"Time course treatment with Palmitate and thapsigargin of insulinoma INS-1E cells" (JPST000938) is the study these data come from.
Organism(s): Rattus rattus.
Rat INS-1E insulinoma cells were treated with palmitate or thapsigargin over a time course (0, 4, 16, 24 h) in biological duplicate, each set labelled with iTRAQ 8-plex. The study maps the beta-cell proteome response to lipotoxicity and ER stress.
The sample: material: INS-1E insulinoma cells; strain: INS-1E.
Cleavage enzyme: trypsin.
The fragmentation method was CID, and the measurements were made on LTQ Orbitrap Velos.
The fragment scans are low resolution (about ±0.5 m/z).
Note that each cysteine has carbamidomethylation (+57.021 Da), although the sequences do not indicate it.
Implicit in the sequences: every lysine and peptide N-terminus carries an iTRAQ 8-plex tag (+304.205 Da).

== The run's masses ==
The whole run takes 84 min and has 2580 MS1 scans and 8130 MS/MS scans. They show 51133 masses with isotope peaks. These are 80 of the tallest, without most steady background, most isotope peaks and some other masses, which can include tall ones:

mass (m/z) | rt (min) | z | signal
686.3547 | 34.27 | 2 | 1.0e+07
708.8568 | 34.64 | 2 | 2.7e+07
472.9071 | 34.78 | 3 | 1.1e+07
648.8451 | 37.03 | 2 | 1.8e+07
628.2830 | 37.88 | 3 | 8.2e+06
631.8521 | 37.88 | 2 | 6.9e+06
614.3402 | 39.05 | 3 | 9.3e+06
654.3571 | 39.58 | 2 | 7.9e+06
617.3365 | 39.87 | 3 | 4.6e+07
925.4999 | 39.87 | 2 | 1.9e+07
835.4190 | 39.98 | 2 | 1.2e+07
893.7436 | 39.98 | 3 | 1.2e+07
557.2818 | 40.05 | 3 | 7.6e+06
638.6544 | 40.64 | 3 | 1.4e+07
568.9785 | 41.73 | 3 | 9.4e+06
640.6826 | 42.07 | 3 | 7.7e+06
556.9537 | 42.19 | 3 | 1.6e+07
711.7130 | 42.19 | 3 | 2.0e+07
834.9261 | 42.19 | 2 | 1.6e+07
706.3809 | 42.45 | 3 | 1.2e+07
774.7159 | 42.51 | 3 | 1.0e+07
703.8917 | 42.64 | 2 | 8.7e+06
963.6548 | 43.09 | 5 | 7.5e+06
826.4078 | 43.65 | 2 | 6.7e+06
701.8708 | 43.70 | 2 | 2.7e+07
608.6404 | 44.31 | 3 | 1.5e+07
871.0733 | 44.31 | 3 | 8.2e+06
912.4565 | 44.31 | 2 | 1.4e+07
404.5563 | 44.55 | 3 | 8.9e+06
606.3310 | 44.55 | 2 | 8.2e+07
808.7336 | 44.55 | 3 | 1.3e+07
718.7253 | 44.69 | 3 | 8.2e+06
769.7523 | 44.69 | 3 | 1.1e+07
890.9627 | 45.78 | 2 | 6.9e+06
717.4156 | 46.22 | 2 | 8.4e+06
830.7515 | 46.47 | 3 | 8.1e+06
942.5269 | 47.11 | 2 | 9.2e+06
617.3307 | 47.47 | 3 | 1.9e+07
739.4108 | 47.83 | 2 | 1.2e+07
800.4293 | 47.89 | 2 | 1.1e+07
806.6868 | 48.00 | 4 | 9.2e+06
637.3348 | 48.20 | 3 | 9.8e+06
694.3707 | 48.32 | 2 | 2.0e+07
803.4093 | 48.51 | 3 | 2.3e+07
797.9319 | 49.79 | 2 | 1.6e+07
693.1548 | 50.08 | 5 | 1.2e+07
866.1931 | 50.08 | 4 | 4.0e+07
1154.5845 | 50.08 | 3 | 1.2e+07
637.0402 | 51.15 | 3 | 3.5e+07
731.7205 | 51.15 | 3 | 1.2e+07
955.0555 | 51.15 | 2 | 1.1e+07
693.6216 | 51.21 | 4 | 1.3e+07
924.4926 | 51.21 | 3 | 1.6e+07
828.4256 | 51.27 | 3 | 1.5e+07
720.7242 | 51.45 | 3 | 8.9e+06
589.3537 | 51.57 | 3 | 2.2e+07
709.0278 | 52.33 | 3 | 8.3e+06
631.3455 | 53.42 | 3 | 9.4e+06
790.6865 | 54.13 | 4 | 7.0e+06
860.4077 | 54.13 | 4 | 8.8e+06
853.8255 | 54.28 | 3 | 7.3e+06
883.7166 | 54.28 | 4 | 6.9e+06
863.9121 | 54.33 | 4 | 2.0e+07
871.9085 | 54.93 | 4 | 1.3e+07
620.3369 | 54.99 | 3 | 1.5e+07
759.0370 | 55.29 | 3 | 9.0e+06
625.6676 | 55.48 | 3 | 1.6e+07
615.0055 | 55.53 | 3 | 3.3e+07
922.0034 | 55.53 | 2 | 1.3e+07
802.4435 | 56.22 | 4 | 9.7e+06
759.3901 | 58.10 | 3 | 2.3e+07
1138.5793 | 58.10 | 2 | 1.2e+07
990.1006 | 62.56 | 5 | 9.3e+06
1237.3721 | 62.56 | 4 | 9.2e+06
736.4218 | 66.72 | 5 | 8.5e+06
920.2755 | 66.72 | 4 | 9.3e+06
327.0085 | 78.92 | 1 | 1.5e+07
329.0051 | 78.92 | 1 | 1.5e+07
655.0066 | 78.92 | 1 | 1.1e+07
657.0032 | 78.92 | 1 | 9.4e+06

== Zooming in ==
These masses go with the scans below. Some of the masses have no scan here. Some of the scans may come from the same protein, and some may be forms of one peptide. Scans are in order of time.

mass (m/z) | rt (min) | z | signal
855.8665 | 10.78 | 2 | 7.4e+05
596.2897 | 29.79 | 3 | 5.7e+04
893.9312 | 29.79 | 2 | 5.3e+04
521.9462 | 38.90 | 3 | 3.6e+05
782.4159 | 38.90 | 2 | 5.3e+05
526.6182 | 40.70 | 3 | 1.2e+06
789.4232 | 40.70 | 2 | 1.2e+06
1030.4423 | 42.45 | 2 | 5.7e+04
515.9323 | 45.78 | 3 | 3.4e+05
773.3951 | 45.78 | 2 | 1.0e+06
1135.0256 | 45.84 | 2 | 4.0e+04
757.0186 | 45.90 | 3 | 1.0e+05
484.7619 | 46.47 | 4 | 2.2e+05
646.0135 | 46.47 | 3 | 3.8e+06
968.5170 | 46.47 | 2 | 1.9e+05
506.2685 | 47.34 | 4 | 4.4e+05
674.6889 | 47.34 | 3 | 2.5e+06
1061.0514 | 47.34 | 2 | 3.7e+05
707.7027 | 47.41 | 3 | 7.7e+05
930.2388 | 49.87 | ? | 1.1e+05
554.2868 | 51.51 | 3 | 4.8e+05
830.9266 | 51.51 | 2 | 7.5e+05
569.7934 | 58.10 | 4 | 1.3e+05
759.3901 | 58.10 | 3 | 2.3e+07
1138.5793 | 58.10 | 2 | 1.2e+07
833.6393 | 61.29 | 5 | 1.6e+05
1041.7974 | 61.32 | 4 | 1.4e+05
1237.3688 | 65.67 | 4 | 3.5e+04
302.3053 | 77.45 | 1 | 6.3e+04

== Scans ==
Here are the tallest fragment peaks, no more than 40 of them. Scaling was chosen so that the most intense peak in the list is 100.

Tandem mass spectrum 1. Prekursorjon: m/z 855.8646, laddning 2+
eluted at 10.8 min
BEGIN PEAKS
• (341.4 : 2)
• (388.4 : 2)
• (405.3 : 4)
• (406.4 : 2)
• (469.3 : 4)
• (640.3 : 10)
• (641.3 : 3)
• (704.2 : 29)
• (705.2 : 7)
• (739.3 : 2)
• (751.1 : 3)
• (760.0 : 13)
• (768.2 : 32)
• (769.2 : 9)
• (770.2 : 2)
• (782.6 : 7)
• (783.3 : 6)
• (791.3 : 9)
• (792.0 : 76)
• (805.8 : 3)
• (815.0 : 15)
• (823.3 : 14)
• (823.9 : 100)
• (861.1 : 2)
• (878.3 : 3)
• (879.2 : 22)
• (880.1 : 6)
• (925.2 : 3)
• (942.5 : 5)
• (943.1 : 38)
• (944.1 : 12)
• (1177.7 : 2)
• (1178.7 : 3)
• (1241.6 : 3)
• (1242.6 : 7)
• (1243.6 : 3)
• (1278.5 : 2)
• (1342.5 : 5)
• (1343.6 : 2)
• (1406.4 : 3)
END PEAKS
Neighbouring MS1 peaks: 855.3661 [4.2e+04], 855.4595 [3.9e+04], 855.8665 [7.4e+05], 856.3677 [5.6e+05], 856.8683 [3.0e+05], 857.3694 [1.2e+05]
Assigned peaks:
  469.3 y3 +MM[+31.9898]R
  768.2 y6 +PSD
  943.1 b6
  1242.6 b9 +PSD
  751.1 y6-NH3
  769.2 y6 isotope
  944.1 b6 isotope
  1243.6 b9 isotope
Ranking: {"TTSSM[+15.9949]DPSDMM[+31.9898]R": "less likely", "TTSSM[+15.9949]DPSDM[+31.9898]MR": "less likely"}
Positional isomers that this scan does not fully resolve.
Protein: a variant or close relative of Serine/threonine-protein kinase MARK2 (Mark2, O08679, Rattus norvegicus), if the peptide is right

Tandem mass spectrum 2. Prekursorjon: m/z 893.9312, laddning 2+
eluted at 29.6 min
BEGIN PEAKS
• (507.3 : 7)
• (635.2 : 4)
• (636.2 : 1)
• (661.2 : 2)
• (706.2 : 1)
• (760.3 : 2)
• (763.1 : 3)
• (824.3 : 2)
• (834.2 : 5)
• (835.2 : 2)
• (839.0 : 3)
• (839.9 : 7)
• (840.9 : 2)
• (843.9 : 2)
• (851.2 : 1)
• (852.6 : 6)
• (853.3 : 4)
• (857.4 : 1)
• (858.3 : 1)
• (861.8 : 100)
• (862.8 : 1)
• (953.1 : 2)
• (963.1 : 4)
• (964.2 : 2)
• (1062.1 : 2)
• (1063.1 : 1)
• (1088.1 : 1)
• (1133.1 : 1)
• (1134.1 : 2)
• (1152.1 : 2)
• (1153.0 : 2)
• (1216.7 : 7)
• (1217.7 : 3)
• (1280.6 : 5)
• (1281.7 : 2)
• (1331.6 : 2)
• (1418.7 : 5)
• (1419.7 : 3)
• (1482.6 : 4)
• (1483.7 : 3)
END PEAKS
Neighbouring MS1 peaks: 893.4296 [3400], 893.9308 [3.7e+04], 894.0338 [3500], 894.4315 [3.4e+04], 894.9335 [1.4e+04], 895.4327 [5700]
Assigned peaks:
  635.2 y5
  763.1 y7 +GA
  834.2 y8 +A
  1280.6 y12
  507.3 b2 +SD
  953.1 b6
  835.2 y8 isotope
  1281.7 y12 isotope
Ranking: {"SDM[+15.9949]AVEAGAPYAER": "almost certain"}
Protein: Immunoglobulin superfamily member 8 (Igsf8, A0A8I6ANQ3, Rattus norvegicus)

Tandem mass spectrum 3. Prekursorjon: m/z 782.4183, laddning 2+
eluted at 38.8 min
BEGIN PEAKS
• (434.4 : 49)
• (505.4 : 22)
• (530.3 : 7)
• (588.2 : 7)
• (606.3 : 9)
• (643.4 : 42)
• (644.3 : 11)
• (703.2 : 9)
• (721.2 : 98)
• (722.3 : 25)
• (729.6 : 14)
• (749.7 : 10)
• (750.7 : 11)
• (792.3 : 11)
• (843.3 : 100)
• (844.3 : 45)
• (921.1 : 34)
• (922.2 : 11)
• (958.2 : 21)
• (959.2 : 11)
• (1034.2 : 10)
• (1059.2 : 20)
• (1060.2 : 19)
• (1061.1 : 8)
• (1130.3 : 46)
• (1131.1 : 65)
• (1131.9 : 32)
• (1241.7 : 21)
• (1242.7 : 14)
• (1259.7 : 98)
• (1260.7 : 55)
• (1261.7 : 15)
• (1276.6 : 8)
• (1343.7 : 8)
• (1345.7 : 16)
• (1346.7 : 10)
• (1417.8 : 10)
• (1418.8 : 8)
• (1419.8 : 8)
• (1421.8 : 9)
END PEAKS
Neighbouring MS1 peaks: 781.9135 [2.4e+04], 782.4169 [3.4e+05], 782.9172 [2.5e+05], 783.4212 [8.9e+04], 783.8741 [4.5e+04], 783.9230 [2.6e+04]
Assigned peaks:
  643.4 y5
  843.3 y7 +AE
  958.2 y8 +D
  1059.2 y9 +T
  1130.3 y10 +A
  505.4 b2 +EA
  606.3 b3 +T
  721.2 b4 +D
  792.3 b5 +A
  921.1 b6 +E
  1034.2 b7 +L
  1276.6 b9 +NQ
  588.2 b3-H2O
  703.2 b4-H2O
  644.3 y5 isotope
  722.3 b4 isotope
  844.3 y7 isotope
  922.2 b6 isotope
  959.2 y8 isotope
Ranking: {"EATDAELNQLR": "almost certain"}
Protein: Golgin A3 (Golga3, D3ZLD5, Rattus norvegicus)

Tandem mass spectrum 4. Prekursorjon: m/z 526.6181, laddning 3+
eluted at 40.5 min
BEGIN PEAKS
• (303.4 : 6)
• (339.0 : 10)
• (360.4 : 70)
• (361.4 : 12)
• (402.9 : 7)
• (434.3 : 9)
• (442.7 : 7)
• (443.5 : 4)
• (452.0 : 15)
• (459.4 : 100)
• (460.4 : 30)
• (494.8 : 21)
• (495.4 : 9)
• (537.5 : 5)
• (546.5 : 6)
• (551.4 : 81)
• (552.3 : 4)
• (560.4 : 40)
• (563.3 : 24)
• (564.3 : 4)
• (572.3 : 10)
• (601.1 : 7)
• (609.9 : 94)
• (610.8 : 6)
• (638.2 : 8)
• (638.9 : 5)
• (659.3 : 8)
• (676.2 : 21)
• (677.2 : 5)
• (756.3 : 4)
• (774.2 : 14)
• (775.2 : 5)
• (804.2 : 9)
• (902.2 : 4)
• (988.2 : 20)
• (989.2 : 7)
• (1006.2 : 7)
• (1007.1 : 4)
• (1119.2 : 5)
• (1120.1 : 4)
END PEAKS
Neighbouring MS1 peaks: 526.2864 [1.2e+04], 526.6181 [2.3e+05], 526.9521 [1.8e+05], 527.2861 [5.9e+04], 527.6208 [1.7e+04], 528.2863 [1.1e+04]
Assigned peaks:
  360.4 y3 +GQR
  459.4 y4 +V
  572.3 y5 +L
  659.3 y6 +S
  774.2 y7 +D
  452.0 y8 2+ +Q
  434.3 b1 +E
  563.3 b2 +E
  676.2 b3 +I
  804.2 b4 +Q
  560.4 b7 2+ +DSL
  609.9 b8 2+ +V
  442.7 y8-H2O 2+
  494.8 b6-H2O 2+
  551.4 b7-H2O 2+
  361.4 y3 isotope
  564.3 b2 isotope
  677.2 b3 isotope
  775.2 y7 isotope
Ranking: {"EEIQDSLVGQR": "almost certain"}
Protein: Serine/threonine-protein kinase MARK2 (Mark2, O08679, Rattus norvegicus)

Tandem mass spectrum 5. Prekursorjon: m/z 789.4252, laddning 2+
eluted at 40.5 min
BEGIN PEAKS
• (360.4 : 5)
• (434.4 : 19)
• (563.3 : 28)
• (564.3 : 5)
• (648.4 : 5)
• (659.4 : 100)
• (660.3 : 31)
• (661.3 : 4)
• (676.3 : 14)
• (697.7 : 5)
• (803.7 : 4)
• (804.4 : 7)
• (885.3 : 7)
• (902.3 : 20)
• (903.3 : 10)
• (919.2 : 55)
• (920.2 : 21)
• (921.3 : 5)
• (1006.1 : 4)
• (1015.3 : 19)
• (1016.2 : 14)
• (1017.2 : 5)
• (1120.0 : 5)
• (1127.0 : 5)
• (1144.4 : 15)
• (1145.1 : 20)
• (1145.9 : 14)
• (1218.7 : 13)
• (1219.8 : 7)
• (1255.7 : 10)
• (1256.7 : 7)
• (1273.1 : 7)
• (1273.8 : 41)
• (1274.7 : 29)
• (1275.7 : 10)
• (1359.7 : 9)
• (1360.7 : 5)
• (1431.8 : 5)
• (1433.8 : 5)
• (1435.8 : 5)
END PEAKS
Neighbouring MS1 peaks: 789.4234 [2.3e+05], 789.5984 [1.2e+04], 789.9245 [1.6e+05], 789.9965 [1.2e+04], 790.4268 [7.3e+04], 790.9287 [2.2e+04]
The same neutral mass as scan 4, at another charge and at about the same time. Shared peaks include scan 4's b1, b2, b3, b4, y3 and y6.
Assigned peaks:
  360.4 y3 +GQR
  659.4 y6 +SLV
  1015.3 y9 +IQD
  1144.4 y10 +E
  434.4 b1 +E
  563.3 b2 +E
  676.3 b3 +I
  804.4 b4 +Q
  919.2 b5 +D
  1218.7 b8 +SLV
  885.3 y8-NH3
  648.4 a3
  902.3 y8 or b5-NH3
  564.3 b2 isotope
  660.3 y6 isotope
  920.2 b5 isotope
  1016.2 y9 isotope
  1219.8 b8 isotope
Ranking: {"EEIQDSLVGQR": "almost certain"}
Protein: Serine/threonine-protein kinase MARK2 (Mark2, O08679, Rattus norvegicus)

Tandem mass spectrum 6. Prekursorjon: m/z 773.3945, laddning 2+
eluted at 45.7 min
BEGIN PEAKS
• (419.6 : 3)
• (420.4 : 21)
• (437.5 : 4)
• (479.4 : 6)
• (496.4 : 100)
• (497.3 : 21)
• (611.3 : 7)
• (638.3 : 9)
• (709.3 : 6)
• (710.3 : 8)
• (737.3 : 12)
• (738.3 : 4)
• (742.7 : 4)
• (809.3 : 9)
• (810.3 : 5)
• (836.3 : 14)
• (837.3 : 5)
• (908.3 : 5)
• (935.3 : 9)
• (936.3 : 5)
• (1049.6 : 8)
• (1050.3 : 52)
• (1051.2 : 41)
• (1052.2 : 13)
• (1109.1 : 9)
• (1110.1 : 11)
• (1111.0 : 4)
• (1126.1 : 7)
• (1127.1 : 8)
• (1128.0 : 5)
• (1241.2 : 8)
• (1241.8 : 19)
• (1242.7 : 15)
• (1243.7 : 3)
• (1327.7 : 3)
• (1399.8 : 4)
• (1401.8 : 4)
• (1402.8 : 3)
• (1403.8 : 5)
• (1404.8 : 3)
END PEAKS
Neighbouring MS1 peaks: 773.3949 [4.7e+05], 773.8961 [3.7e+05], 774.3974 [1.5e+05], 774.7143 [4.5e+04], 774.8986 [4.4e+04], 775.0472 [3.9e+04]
Assigned peaks:
  496.4 y4
  611.3 y5 +D
  710.3 y6 +V
  809.3 y7 +V
  908.3 y8 +V
  420.4 b1 +D
  638.3 b2 +W[+31.9898]
  737.3 b3 +V
  836.3 b4 +V
  935.3 b5 +V
  1050.3 b6 +D
  709.3 a3
  497.3 y4 isotope
  738.3 b3 isotope
  810.3 y7 isotope
  837.3 b4 isotope
  936.3 b5 isotope
  1051.2 b6 isotope
Ranking: {"DW[+31.9898]VVVDYGTR": "highly likely"}
Protein: Alpha-mannosidase 2 (Man2a1, P28494, Rattus norvegicus)

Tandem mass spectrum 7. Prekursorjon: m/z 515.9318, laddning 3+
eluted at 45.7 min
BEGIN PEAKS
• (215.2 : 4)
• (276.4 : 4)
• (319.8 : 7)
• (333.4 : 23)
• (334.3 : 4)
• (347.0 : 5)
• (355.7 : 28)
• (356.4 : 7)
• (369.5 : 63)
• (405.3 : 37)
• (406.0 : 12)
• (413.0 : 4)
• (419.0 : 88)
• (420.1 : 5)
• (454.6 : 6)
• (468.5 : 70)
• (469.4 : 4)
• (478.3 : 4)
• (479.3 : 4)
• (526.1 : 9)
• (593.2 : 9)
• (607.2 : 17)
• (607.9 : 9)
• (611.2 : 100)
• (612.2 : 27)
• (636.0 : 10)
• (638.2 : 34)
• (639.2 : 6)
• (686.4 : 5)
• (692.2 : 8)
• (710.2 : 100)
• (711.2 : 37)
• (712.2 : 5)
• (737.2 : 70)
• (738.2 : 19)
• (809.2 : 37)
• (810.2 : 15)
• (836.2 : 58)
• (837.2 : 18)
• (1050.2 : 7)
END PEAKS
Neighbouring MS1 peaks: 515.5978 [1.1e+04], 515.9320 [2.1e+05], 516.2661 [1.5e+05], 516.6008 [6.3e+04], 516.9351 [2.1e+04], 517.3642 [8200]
Same neutral mass as scan 6, at another charge and at about the same time. Recurring here: that scan's b2, b3, b4, y5, y6 and y7.
Assigned peaks:
  611.2 y5
  710.2 y6 +V
  355.7 y6 2+
  809.2 y7 +V
  405.3 y7 2+
  454.6 y8 2+ +V
  638.2 b2 +DW[+31.9898]
  737.2 b3 +V
  836.2 b4 +V
  468.5 b5 2+ +V
  526.1 b6 2+ +D
  607.2 b7 2+ +Y
  636.0 b8 2+ +G
  686.4 b9 2+ +T
  593.2 y5-H2O
  692.2 y6-H2O
  612.2 y5 isotope
  639.2 b2 isotope
  711.2 y6 isotope
  738.2 b3 isotope
  810.2 y7 isotope
  837.2 b4 isotope
Ranking: {"DW[+31.9898]VVVDYGTR": "highly likely"}
Protein: Alpha-mannosidase 2 (Man2a1, P28494, Rattus norvegicus)

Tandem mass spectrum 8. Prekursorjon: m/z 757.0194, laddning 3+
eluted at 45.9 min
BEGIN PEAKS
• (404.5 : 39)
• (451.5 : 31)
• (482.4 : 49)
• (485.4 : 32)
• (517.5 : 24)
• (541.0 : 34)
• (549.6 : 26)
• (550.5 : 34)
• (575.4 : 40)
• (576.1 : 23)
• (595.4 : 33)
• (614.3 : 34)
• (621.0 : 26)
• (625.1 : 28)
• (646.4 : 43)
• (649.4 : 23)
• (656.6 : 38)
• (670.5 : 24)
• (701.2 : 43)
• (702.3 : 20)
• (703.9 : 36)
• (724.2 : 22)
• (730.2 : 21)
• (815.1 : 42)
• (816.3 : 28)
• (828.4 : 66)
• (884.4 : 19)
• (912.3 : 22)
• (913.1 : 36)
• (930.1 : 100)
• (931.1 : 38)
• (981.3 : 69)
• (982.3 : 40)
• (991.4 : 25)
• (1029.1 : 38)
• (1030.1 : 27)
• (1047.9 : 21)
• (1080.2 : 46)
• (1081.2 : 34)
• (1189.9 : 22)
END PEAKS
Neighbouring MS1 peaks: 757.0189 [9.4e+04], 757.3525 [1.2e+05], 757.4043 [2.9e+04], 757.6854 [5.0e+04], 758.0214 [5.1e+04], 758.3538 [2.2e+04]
Assigned peaks:
  614.3 y4
  701.2 y5 +S
  815.1 y6 +N
  930.1 y7 +D
  595.4 y9 2+ +CV
  646.4 b3 +VLE
  981.3 b6 +STM[+15.9949]
  621.0 b8 2+ +VC
  670.5 b9 2+ +V
  828.4 b12 2+ +DNS
  1047.9 b15 2+ +EYM[+15.9949]
  912.3 y7-H2O
  702.3 y5 isotope
  816.3 y6 isotope
  931.1 y7 isotope
  982.3 b6 isotope
Ranking: {"VLESTM[+15.9949]VCVDNSEYM[+15.9949]R": "almost certain"}
Protein: 26S proteasome non-ATPase regulatory subunit 4 (Psmd4, A6K2U1, Rattus norvegicus)

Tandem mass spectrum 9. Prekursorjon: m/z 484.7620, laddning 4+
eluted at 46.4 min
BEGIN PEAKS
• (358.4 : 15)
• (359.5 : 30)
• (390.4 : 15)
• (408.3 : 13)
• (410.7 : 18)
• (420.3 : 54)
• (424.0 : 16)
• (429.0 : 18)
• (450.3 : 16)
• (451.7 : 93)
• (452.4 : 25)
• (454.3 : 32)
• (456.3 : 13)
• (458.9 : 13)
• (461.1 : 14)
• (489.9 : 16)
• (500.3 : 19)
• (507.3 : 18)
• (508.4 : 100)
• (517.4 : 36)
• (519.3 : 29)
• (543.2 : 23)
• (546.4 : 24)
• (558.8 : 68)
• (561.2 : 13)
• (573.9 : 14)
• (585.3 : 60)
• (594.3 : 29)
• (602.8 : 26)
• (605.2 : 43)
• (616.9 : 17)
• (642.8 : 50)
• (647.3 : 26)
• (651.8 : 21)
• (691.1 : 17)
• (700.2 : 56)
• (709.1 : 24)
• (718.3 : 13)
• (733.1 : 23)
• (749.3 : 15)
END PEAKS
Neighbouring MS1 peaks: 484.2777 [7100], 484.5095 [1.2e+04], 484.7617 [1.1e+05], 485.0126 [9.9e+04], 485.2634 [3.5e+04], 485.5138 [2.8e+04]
Assigned peaks:
  546.4 y4
  451.7 y7 2+ +SRL
  508.4 y8 2+ +L
  558.8 y9 2+ +T
  420.3 b1 +D
  519.3 b2 +V
  749.3 b4 +DD
Ranking: {"DVDDATLSRLELER": "almost certain"}
Protein: Peripherin (Prph, P21807, Rattus norvegicus)

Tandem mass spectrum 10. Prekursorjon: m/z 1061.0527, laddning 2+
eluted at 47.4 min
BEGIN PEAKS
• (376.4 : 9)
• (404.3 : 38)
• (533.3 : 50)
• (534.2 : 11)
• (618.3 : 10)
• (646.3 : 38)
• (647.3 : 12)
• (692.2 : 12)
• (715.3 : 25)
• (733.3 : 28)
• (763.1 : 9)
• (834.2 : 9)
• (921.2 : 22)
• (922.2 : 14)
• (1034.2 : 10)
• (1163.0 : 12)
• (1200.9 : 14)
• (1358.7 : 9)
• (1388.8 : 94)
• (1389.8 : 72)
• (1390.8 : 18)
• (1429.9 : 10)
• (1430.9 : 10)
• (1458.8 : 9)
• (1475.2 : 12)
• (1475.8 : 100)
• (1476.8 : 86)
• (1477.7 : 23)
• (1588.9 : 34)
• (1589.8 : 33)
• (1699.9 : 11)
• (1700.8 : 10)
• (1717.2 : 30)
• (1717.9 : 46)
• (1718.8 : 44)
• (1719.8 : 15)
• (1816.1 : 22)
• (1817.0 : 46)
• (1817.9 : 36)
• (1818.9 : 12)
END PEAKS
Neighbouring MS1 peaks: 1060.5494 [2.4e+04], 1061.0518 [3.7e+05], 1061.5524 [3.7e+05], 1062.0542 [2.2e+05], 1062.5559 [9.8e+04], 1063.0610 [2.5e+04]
Assigned peaks:
  692.2 y6
  763.1 y7 +A
  834.2 y8 +A
  1388.8 y13
  1475.8 y14 +S
  1588.9 y15 +I
  1717.9 y16 +E
  404.3 b1 +V
  533.3 b2 +E
  733.3 b4 +IS
  1200.9 b8
  1358.7 b10 +SA
  1429.9 b11 +A
  1458.8 y14-NH3
  1699.9 y16-H2O
  715.3 b4-H2O
  376.4 a1
  618.3 a3
  646.3 b3 or y12 2+
  534.2 b2 isotope
  1389.8 y13 isotope
  1430.9 b11 isotope
  1476.8 y14 isotope
  1589.8 y15 isotope
  1700.8 y16-H2O isotope
  1718.8 y16 isotope
Ranking: {"VEISPEQLSAASTEAER": "almost certain"}
Protein: Lys-63-specific deubiquitinase BRCC36 (Brcc3, B2RYM5, Rattus norvegicus)

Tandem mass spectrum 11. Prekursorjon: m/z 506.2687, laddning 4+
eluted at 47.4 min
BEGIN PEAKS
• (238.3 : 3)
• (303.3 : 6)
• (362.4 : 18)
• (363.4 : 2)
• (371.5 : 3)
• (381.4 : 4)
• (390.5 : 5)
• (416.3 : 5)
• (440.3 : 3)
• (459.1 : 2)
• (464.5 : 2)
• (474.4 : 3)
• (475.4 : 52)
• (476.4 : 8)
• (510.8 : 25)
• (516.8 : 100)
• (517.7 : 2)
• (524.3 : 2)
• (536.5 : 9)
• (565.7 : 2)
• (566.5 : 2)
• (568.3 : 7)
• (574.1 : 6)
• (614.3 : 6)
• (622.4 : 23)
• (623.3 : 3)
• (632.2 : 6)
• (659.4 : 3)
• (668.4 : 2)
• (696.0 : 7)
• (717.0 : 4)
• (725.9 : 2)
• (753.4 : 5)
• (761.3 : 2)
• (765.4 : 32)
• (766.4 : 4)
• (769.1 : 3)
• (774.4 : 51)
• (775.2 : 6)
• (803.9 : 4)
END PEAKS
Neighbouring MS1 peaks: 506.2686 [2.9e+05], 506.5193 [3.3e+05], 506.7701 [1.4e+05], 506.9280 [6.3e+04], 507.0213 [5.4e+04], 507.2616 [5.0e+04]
Assigned peaks:
  303.3 y2 +QR
  416.3 y3 +I
  725.9 y12 2+
  774.4 y13 2+ +P
  516.8 y13 3+
  362.4 b1 +G
  622.4 b9 2+
  696.0 b10 2+ +F
  765.4 y13-H2O 2+
  510.8 y13-H2O 3+
  475.4 b2 or y8 2+
  363.4 b1 isotope
Ranking: {"GIPDDRDGLFDTIQR": "almost certain"}
Protein: ubiquitinyl hydrolase 1 (Usp9x, A0A0G2K2C7, Rattus norvegicus)

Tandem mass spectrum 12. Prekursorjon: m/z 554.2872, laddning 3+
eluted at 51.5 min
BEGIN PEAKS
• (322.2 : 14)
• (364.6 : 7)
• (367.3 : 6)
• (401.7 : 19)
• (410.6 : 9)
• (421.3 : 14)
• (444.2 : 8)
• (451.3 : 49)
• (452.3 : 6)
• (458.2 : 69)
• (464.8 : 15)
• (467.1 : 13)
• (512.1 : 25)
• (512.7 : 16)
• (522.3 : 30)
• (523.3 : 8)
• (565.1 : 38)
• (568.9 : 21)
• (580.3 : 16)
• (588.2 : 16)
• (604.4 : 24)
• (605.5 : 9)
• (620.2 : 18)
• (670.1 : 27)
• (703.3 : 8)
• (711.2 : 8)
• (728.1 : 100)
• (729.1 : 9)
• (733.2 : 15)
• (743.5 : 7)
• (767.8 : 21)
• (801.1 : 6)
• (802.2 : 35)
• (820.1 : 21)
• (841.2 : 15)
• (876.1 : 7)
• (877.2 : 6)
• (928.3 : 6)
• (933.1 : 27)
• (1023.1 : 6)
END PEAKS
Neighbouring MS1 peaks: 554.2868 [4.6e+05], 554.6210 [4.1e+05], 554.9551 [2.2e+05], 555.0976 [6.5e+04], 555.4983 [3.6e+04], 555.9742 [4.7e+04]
Assigned peaks:
  565.1 y4
  728.1 y5 +Y
  364.6 y5 2+
  841.2 y6 +L
  421.3 y6 2+
  928.3 y7 +S
  464.8 y7 2+
  620.2 b3 +EAD
  733.2 b4 +L
  820.1 b5 +S
  410.6 b5 2+
  467.1 b6 2+ +L
  670.1 b9 2+ +YNE
  743.5 b10 2+ +F
  711.2 y5-NH3
  512.1 y8-H2O 2+
  401.7 b5-H2O 2+
  458.2 b6-H2O 2+
  729.1 y5 isotope
Ranking: {"EADLSLYNEFR": "almost certain"}
Protein: Rab-3A-interacting protein (Rab3ip, Q62739, Rattus norvegicus)

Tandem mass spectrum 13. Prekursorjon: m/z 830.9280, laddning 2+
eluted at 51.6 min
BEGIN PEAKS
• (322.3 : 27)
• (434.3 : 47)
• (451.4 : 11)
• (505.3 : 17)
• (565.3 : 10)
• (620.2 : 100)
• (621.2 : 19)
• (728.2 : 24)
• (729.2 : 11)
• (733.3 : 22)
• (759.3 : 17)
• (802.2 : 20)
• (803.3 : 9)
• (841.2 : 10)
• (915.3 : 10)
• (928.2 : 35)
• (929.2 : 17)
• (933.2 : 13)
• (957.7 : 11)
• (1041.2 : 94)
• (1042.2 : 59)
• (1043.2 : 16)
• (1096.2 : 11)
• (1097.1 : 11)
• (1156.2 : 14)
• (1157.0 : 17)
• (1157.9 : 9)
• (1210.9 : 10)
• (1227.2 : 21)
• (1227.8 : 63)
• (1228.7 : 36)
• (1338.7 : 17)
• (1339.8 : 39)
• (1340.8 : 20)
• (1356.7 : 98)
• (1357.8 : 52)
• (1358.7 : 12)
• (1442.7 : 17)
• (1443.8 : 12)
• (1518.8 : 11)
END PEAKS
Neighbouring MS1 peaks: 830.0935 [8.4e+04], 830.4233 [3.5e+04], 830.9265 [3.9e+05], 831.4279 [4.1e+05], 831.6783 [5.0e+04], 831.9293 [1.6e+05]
The same neutral mass as scan 12, in a different charge state and at about the same time. The peaks in common include that scan's b3, b4, y4, y5, y6 and y7.
Assigned peaks:
  322.3 y2 +FR
  451.4 y3 +E
  565.3 y4 +N
  728.2 y5 +Y
  841.2 y6 +L
  928.2 y7 +S
  1041.2 y8 +L
  1227.8 y10 +AD
  434.3 b1 +E
  505.3 b2 +A
  620.2 b3 +D
  733.3 b4 +L
  933.2 b6 +SL
  1339.8 b9 +YNE
  621.2 b3 isotope
  729.2 y5 isotope
  929.2 y7 isotope
  1042.2 y8 isotope
  1228.7 y10 isotope
  1340.8 b9 isotope
Ranking: {"EADLSLYNEFR": "almost certain"}
Protein: Rab-3A-interacting protein (Rab3ip, Q62739, Rattus norvegicus)

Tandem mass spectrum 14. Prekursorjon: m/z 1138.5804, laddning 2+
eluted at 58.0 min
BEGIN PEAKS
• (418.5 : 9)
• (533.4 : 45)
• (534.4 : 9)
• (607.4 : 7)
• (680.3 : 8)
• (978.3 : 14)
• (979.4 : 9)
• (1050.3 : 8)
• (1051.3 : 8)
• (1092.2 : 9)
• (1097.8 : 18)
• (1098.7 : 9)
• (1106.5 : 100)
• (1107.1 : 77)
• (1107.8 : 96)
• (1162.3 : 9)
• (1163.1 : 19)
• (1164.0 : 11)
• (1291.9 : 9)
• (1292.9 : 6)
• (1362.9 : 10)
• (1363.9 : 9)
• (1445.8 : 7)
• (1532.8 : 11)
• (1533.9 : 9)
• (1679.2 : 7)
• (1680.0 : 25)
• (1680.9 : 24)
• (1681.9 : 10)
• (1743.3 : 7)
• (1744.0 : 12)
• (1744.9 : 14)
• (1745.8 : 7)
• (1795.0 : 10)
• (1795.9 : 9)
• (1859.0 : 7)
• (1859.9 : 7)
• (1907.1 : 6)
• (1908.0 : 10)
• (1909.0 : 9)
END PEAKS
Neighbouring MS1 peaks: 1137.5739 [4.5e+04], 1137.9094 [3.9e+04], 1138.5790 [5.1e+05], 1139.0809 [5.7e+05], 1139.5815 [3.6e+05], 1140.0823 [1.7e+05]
Assigned peaks:
  607.4 y5
  1291.9 y11
  1362.9 y12 +A
  1744.0 y15 +FSM[+15.9949]
  1859.0 y16 +D
  418.5 b1 +L
  533.4 b2 +D
  680.3 b3 +F
  534.4 b2 isotope
  1292.9 y11 isotope
  1363.9 y12 isotope
  1744.9 y15 isotope
  1859.9 y16 isotope
Ranking: {"LDFSM[+15.9949]AEALNQEFLATR": "highly likely"}
Protein: Peripherin (Prph, P21807, Rattus norvegicus)

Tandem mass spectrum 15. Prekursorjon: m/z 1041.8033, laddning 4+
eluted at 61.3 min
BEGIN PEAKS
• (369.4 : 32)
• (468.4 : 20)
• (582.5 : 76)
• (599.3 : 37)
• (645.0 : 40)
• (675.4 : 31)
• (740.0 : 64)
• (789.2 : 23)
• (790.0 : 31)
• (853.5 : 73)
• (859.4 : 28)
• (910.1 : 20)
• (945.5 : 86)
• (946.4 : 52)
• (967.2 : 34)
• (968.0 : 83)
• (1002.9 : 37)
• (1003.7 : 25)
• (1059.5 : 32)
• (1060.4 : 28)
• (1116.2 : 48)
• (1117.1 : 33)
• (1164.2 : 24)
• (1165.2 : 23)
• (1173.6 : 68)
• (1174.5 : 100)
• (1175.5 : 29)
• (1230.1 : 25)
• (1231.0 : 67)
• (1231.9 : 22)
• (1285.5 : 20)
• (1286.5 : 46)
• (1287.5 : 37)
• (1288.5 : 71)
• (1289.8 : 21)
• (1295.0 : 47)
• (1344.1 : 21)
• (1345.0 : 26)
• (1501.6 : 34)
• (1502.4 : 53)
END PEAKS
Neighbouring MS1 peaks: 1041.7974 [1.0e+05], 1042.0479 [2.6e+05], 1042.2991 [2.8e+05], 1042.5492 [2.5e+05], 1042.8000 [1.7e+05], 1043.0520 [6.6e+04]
Assigned peaks:
  599.3 y4
  1288.5 y10
  645.0 y10 2+
  859.4 y14 2+
  945.5 y16 2+ +TA
  1002.9 y17 2+ +D
  1059.5 y18 2+ +L
  1116.2 y19 2+ +I
  1173.6 y20 2+ +D
  1230.1 y21 2+ +I
  1344.1 y23 2+ +VQ
  1501.6 y26 2+ +GEE
  369.4 b1 2+ +K
  468.4 b3 2+ +VV
  582.5 b5 2+ +LD
  675.4 b7 2+ +GE
  740.0 b8 2+ +E
  790.0 b9 2+ +V
  853.5 b10 2+ +Q
  910.1 b11 2+ +I
  968.0 b12 2+ +D
  1285.5 y22-H2O 2+ or y22-NH3 2+
Ranking: {"KVVLDGEEVQIDILDTAGQEDYAAIRDNYFR": "highly likely"}
Protein: Ras-related protein Ral-B (Ralb, P36860, Rattus norvegicus) (or a close relative)

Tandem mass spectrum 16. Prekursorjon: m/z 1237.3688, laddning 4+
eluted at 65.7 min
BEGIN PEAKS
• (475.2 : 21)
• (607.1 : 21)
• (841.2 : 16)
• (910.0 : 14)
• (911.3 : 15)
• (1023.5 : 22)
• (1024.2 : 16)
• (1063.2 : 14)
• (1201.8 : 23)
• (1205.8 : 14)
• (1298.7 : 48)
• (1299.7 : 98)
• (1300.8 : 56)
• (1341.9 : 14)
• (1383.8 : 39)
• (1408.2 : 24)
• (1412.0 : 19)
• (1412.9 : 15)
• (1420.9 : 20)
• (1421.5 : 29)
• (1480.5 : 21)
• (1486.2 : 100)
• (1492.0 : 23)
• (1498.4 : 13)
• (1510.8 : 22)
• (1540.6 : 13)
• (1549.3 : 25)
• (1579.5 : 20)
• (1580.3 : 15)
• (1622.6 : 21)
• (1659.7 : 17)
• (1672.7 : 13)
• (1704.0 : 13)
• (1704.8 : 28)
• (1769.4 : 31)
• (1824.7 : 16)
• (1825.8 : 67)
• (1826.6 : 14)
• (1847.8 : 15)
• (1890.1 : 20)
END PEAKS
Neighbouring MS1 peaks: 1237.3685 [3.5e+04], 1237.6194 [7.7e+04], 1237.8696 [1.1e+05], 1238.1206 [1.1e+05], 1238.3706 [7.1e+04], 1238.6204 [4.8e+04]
Assigned peaks:
  475.2 y4
  1201.8 y11
  1298.7 y12 +P
  1412.0 y13 +L
  1704.0 y15 +YE
  1510.8 y38 3+
  1672.7 b11
  1622.6 b24 2+
  1412.9 y13 isotope
Ranking: {"LCYVALDFEQEM[+15.9949]ATAASSSSLEKSYELPDGQVITIGNER": "highly likely"}
Protein: Actin, cytoplasmic 2 (Actg1, P63259, Rattus norvegicus) (or a close relative)

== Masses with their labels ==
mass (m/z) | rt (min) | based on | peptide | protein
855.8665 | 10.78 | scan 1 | TTSSM[+15.9949]DPSDMM[+31.9898]R (only a guess) | a variant or close relative of Mark2, if the peptide is right
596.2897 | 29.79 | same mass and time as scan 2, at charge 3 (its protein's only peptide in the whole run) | SDM[+15.9949]AVEAGAPYAER | Igsf8 (rests on one peptide)
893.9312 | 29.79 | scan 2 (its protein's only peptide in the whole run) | SDM[+15.9949]AVEAGAPYAER | Igsf8 (rests on one peptide)
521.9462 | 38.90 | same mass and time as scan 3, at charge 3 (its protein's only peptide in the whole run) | EATDAELNQLR | Golga3 (rests on one peptide)
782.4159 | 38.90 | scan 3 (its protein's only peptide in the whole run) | EATDAELNQLR | Golga3 (rests on one peptide)
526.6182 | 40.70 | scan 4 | EEIQDSLVGQR | Mark2
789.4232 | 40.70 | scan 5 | EEIQDSLVGQR | Mark2
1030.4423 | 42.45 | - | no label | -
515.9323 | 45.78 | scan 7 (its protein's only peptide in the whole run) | DW[+31.9898]VVVDYGTR | Man2a1 (rests on one peptide)
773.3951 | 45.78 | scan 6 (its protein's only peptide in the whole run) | DW[+31.9898]VVVDYGTR | Man2a1 (rests on one peptide)
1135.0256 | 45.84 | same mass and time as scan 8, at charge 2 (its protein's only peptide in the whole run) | VLESTM[+15.9949]VCVDNSEYM[+15.9949]R | Psmd4 (rests on one peptide)
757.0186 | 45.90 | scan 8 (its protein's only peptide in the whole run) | VLESTM[+15.9949]VCVDNSEYM[+15.9949]R | Psmd4 (rests on one peptide)
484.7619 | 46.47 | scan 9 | DVDDATLSRLELER | Prph
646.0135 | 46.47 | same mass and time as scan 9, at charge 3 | DVDDATLSRLELER | Prph
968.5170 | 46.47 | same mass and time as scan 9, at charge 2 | DVDDATLSRLELER | Prph
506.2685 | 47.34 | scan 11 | GIPDDRDGLFDTIQR | Usp9x
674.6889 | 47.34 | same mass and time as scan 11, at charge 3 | GIPDDRDGLFDTIQR | Usp9x
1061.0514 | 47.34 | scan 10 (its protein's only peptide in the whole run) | VEISPEQLSAASTEAER | Brcc3 (rests on one peptide)
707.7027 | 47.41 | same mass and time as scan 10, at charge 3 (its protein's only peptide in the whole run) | VEISPEQLSAASTEAER | Brcc3 (rests on one peptide)
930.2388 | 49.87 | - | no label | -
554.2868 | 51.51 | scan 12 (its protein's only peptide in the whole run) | EADLSLYNEFR | Rab3ip (rests on one peptide)
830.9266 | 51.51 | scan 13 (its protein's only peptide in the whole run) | EADLSLYNEFR | Rab3ip (rests on one peptide)
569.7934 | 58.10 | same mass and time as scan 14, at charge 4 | LDFSM[+15.9949]AEALNQEFLATR | Prph
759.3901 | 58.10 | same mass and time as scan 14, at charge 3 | LDFSM[+15.9949]AEALNQEFLATR | Prph
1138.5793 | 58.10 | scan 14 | LDFSM[+15.9949]AEALNQEFLATR | Prph
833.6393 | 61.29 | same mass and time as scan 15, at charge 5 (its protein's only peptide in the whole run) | KVVLDGEEVQIDILDTAGQEDYAAIRDNYFR | Ralb (or a close relative) (rests on one peptide)
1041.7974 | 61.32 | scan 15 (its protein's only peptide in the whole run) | KVVLDGEEVQIDILDTAGQEDYAAIRDNYFR | Ralb (or a close relative) (rests on one peptide)
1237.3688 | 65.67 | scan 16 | LCYVALDFEQEM[+15.9949]ATAASSSSLEKSYELPDGQVITIGNER | Actg1 (or a close relative)
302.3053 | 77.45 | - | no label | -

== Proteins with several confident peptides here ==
- Scans 9 and 14: 2 peptides of Peripherin (Prph, P21807, Rattus norvegicus). These scans cover residues 75-91 and 200-213 of its 468 residues.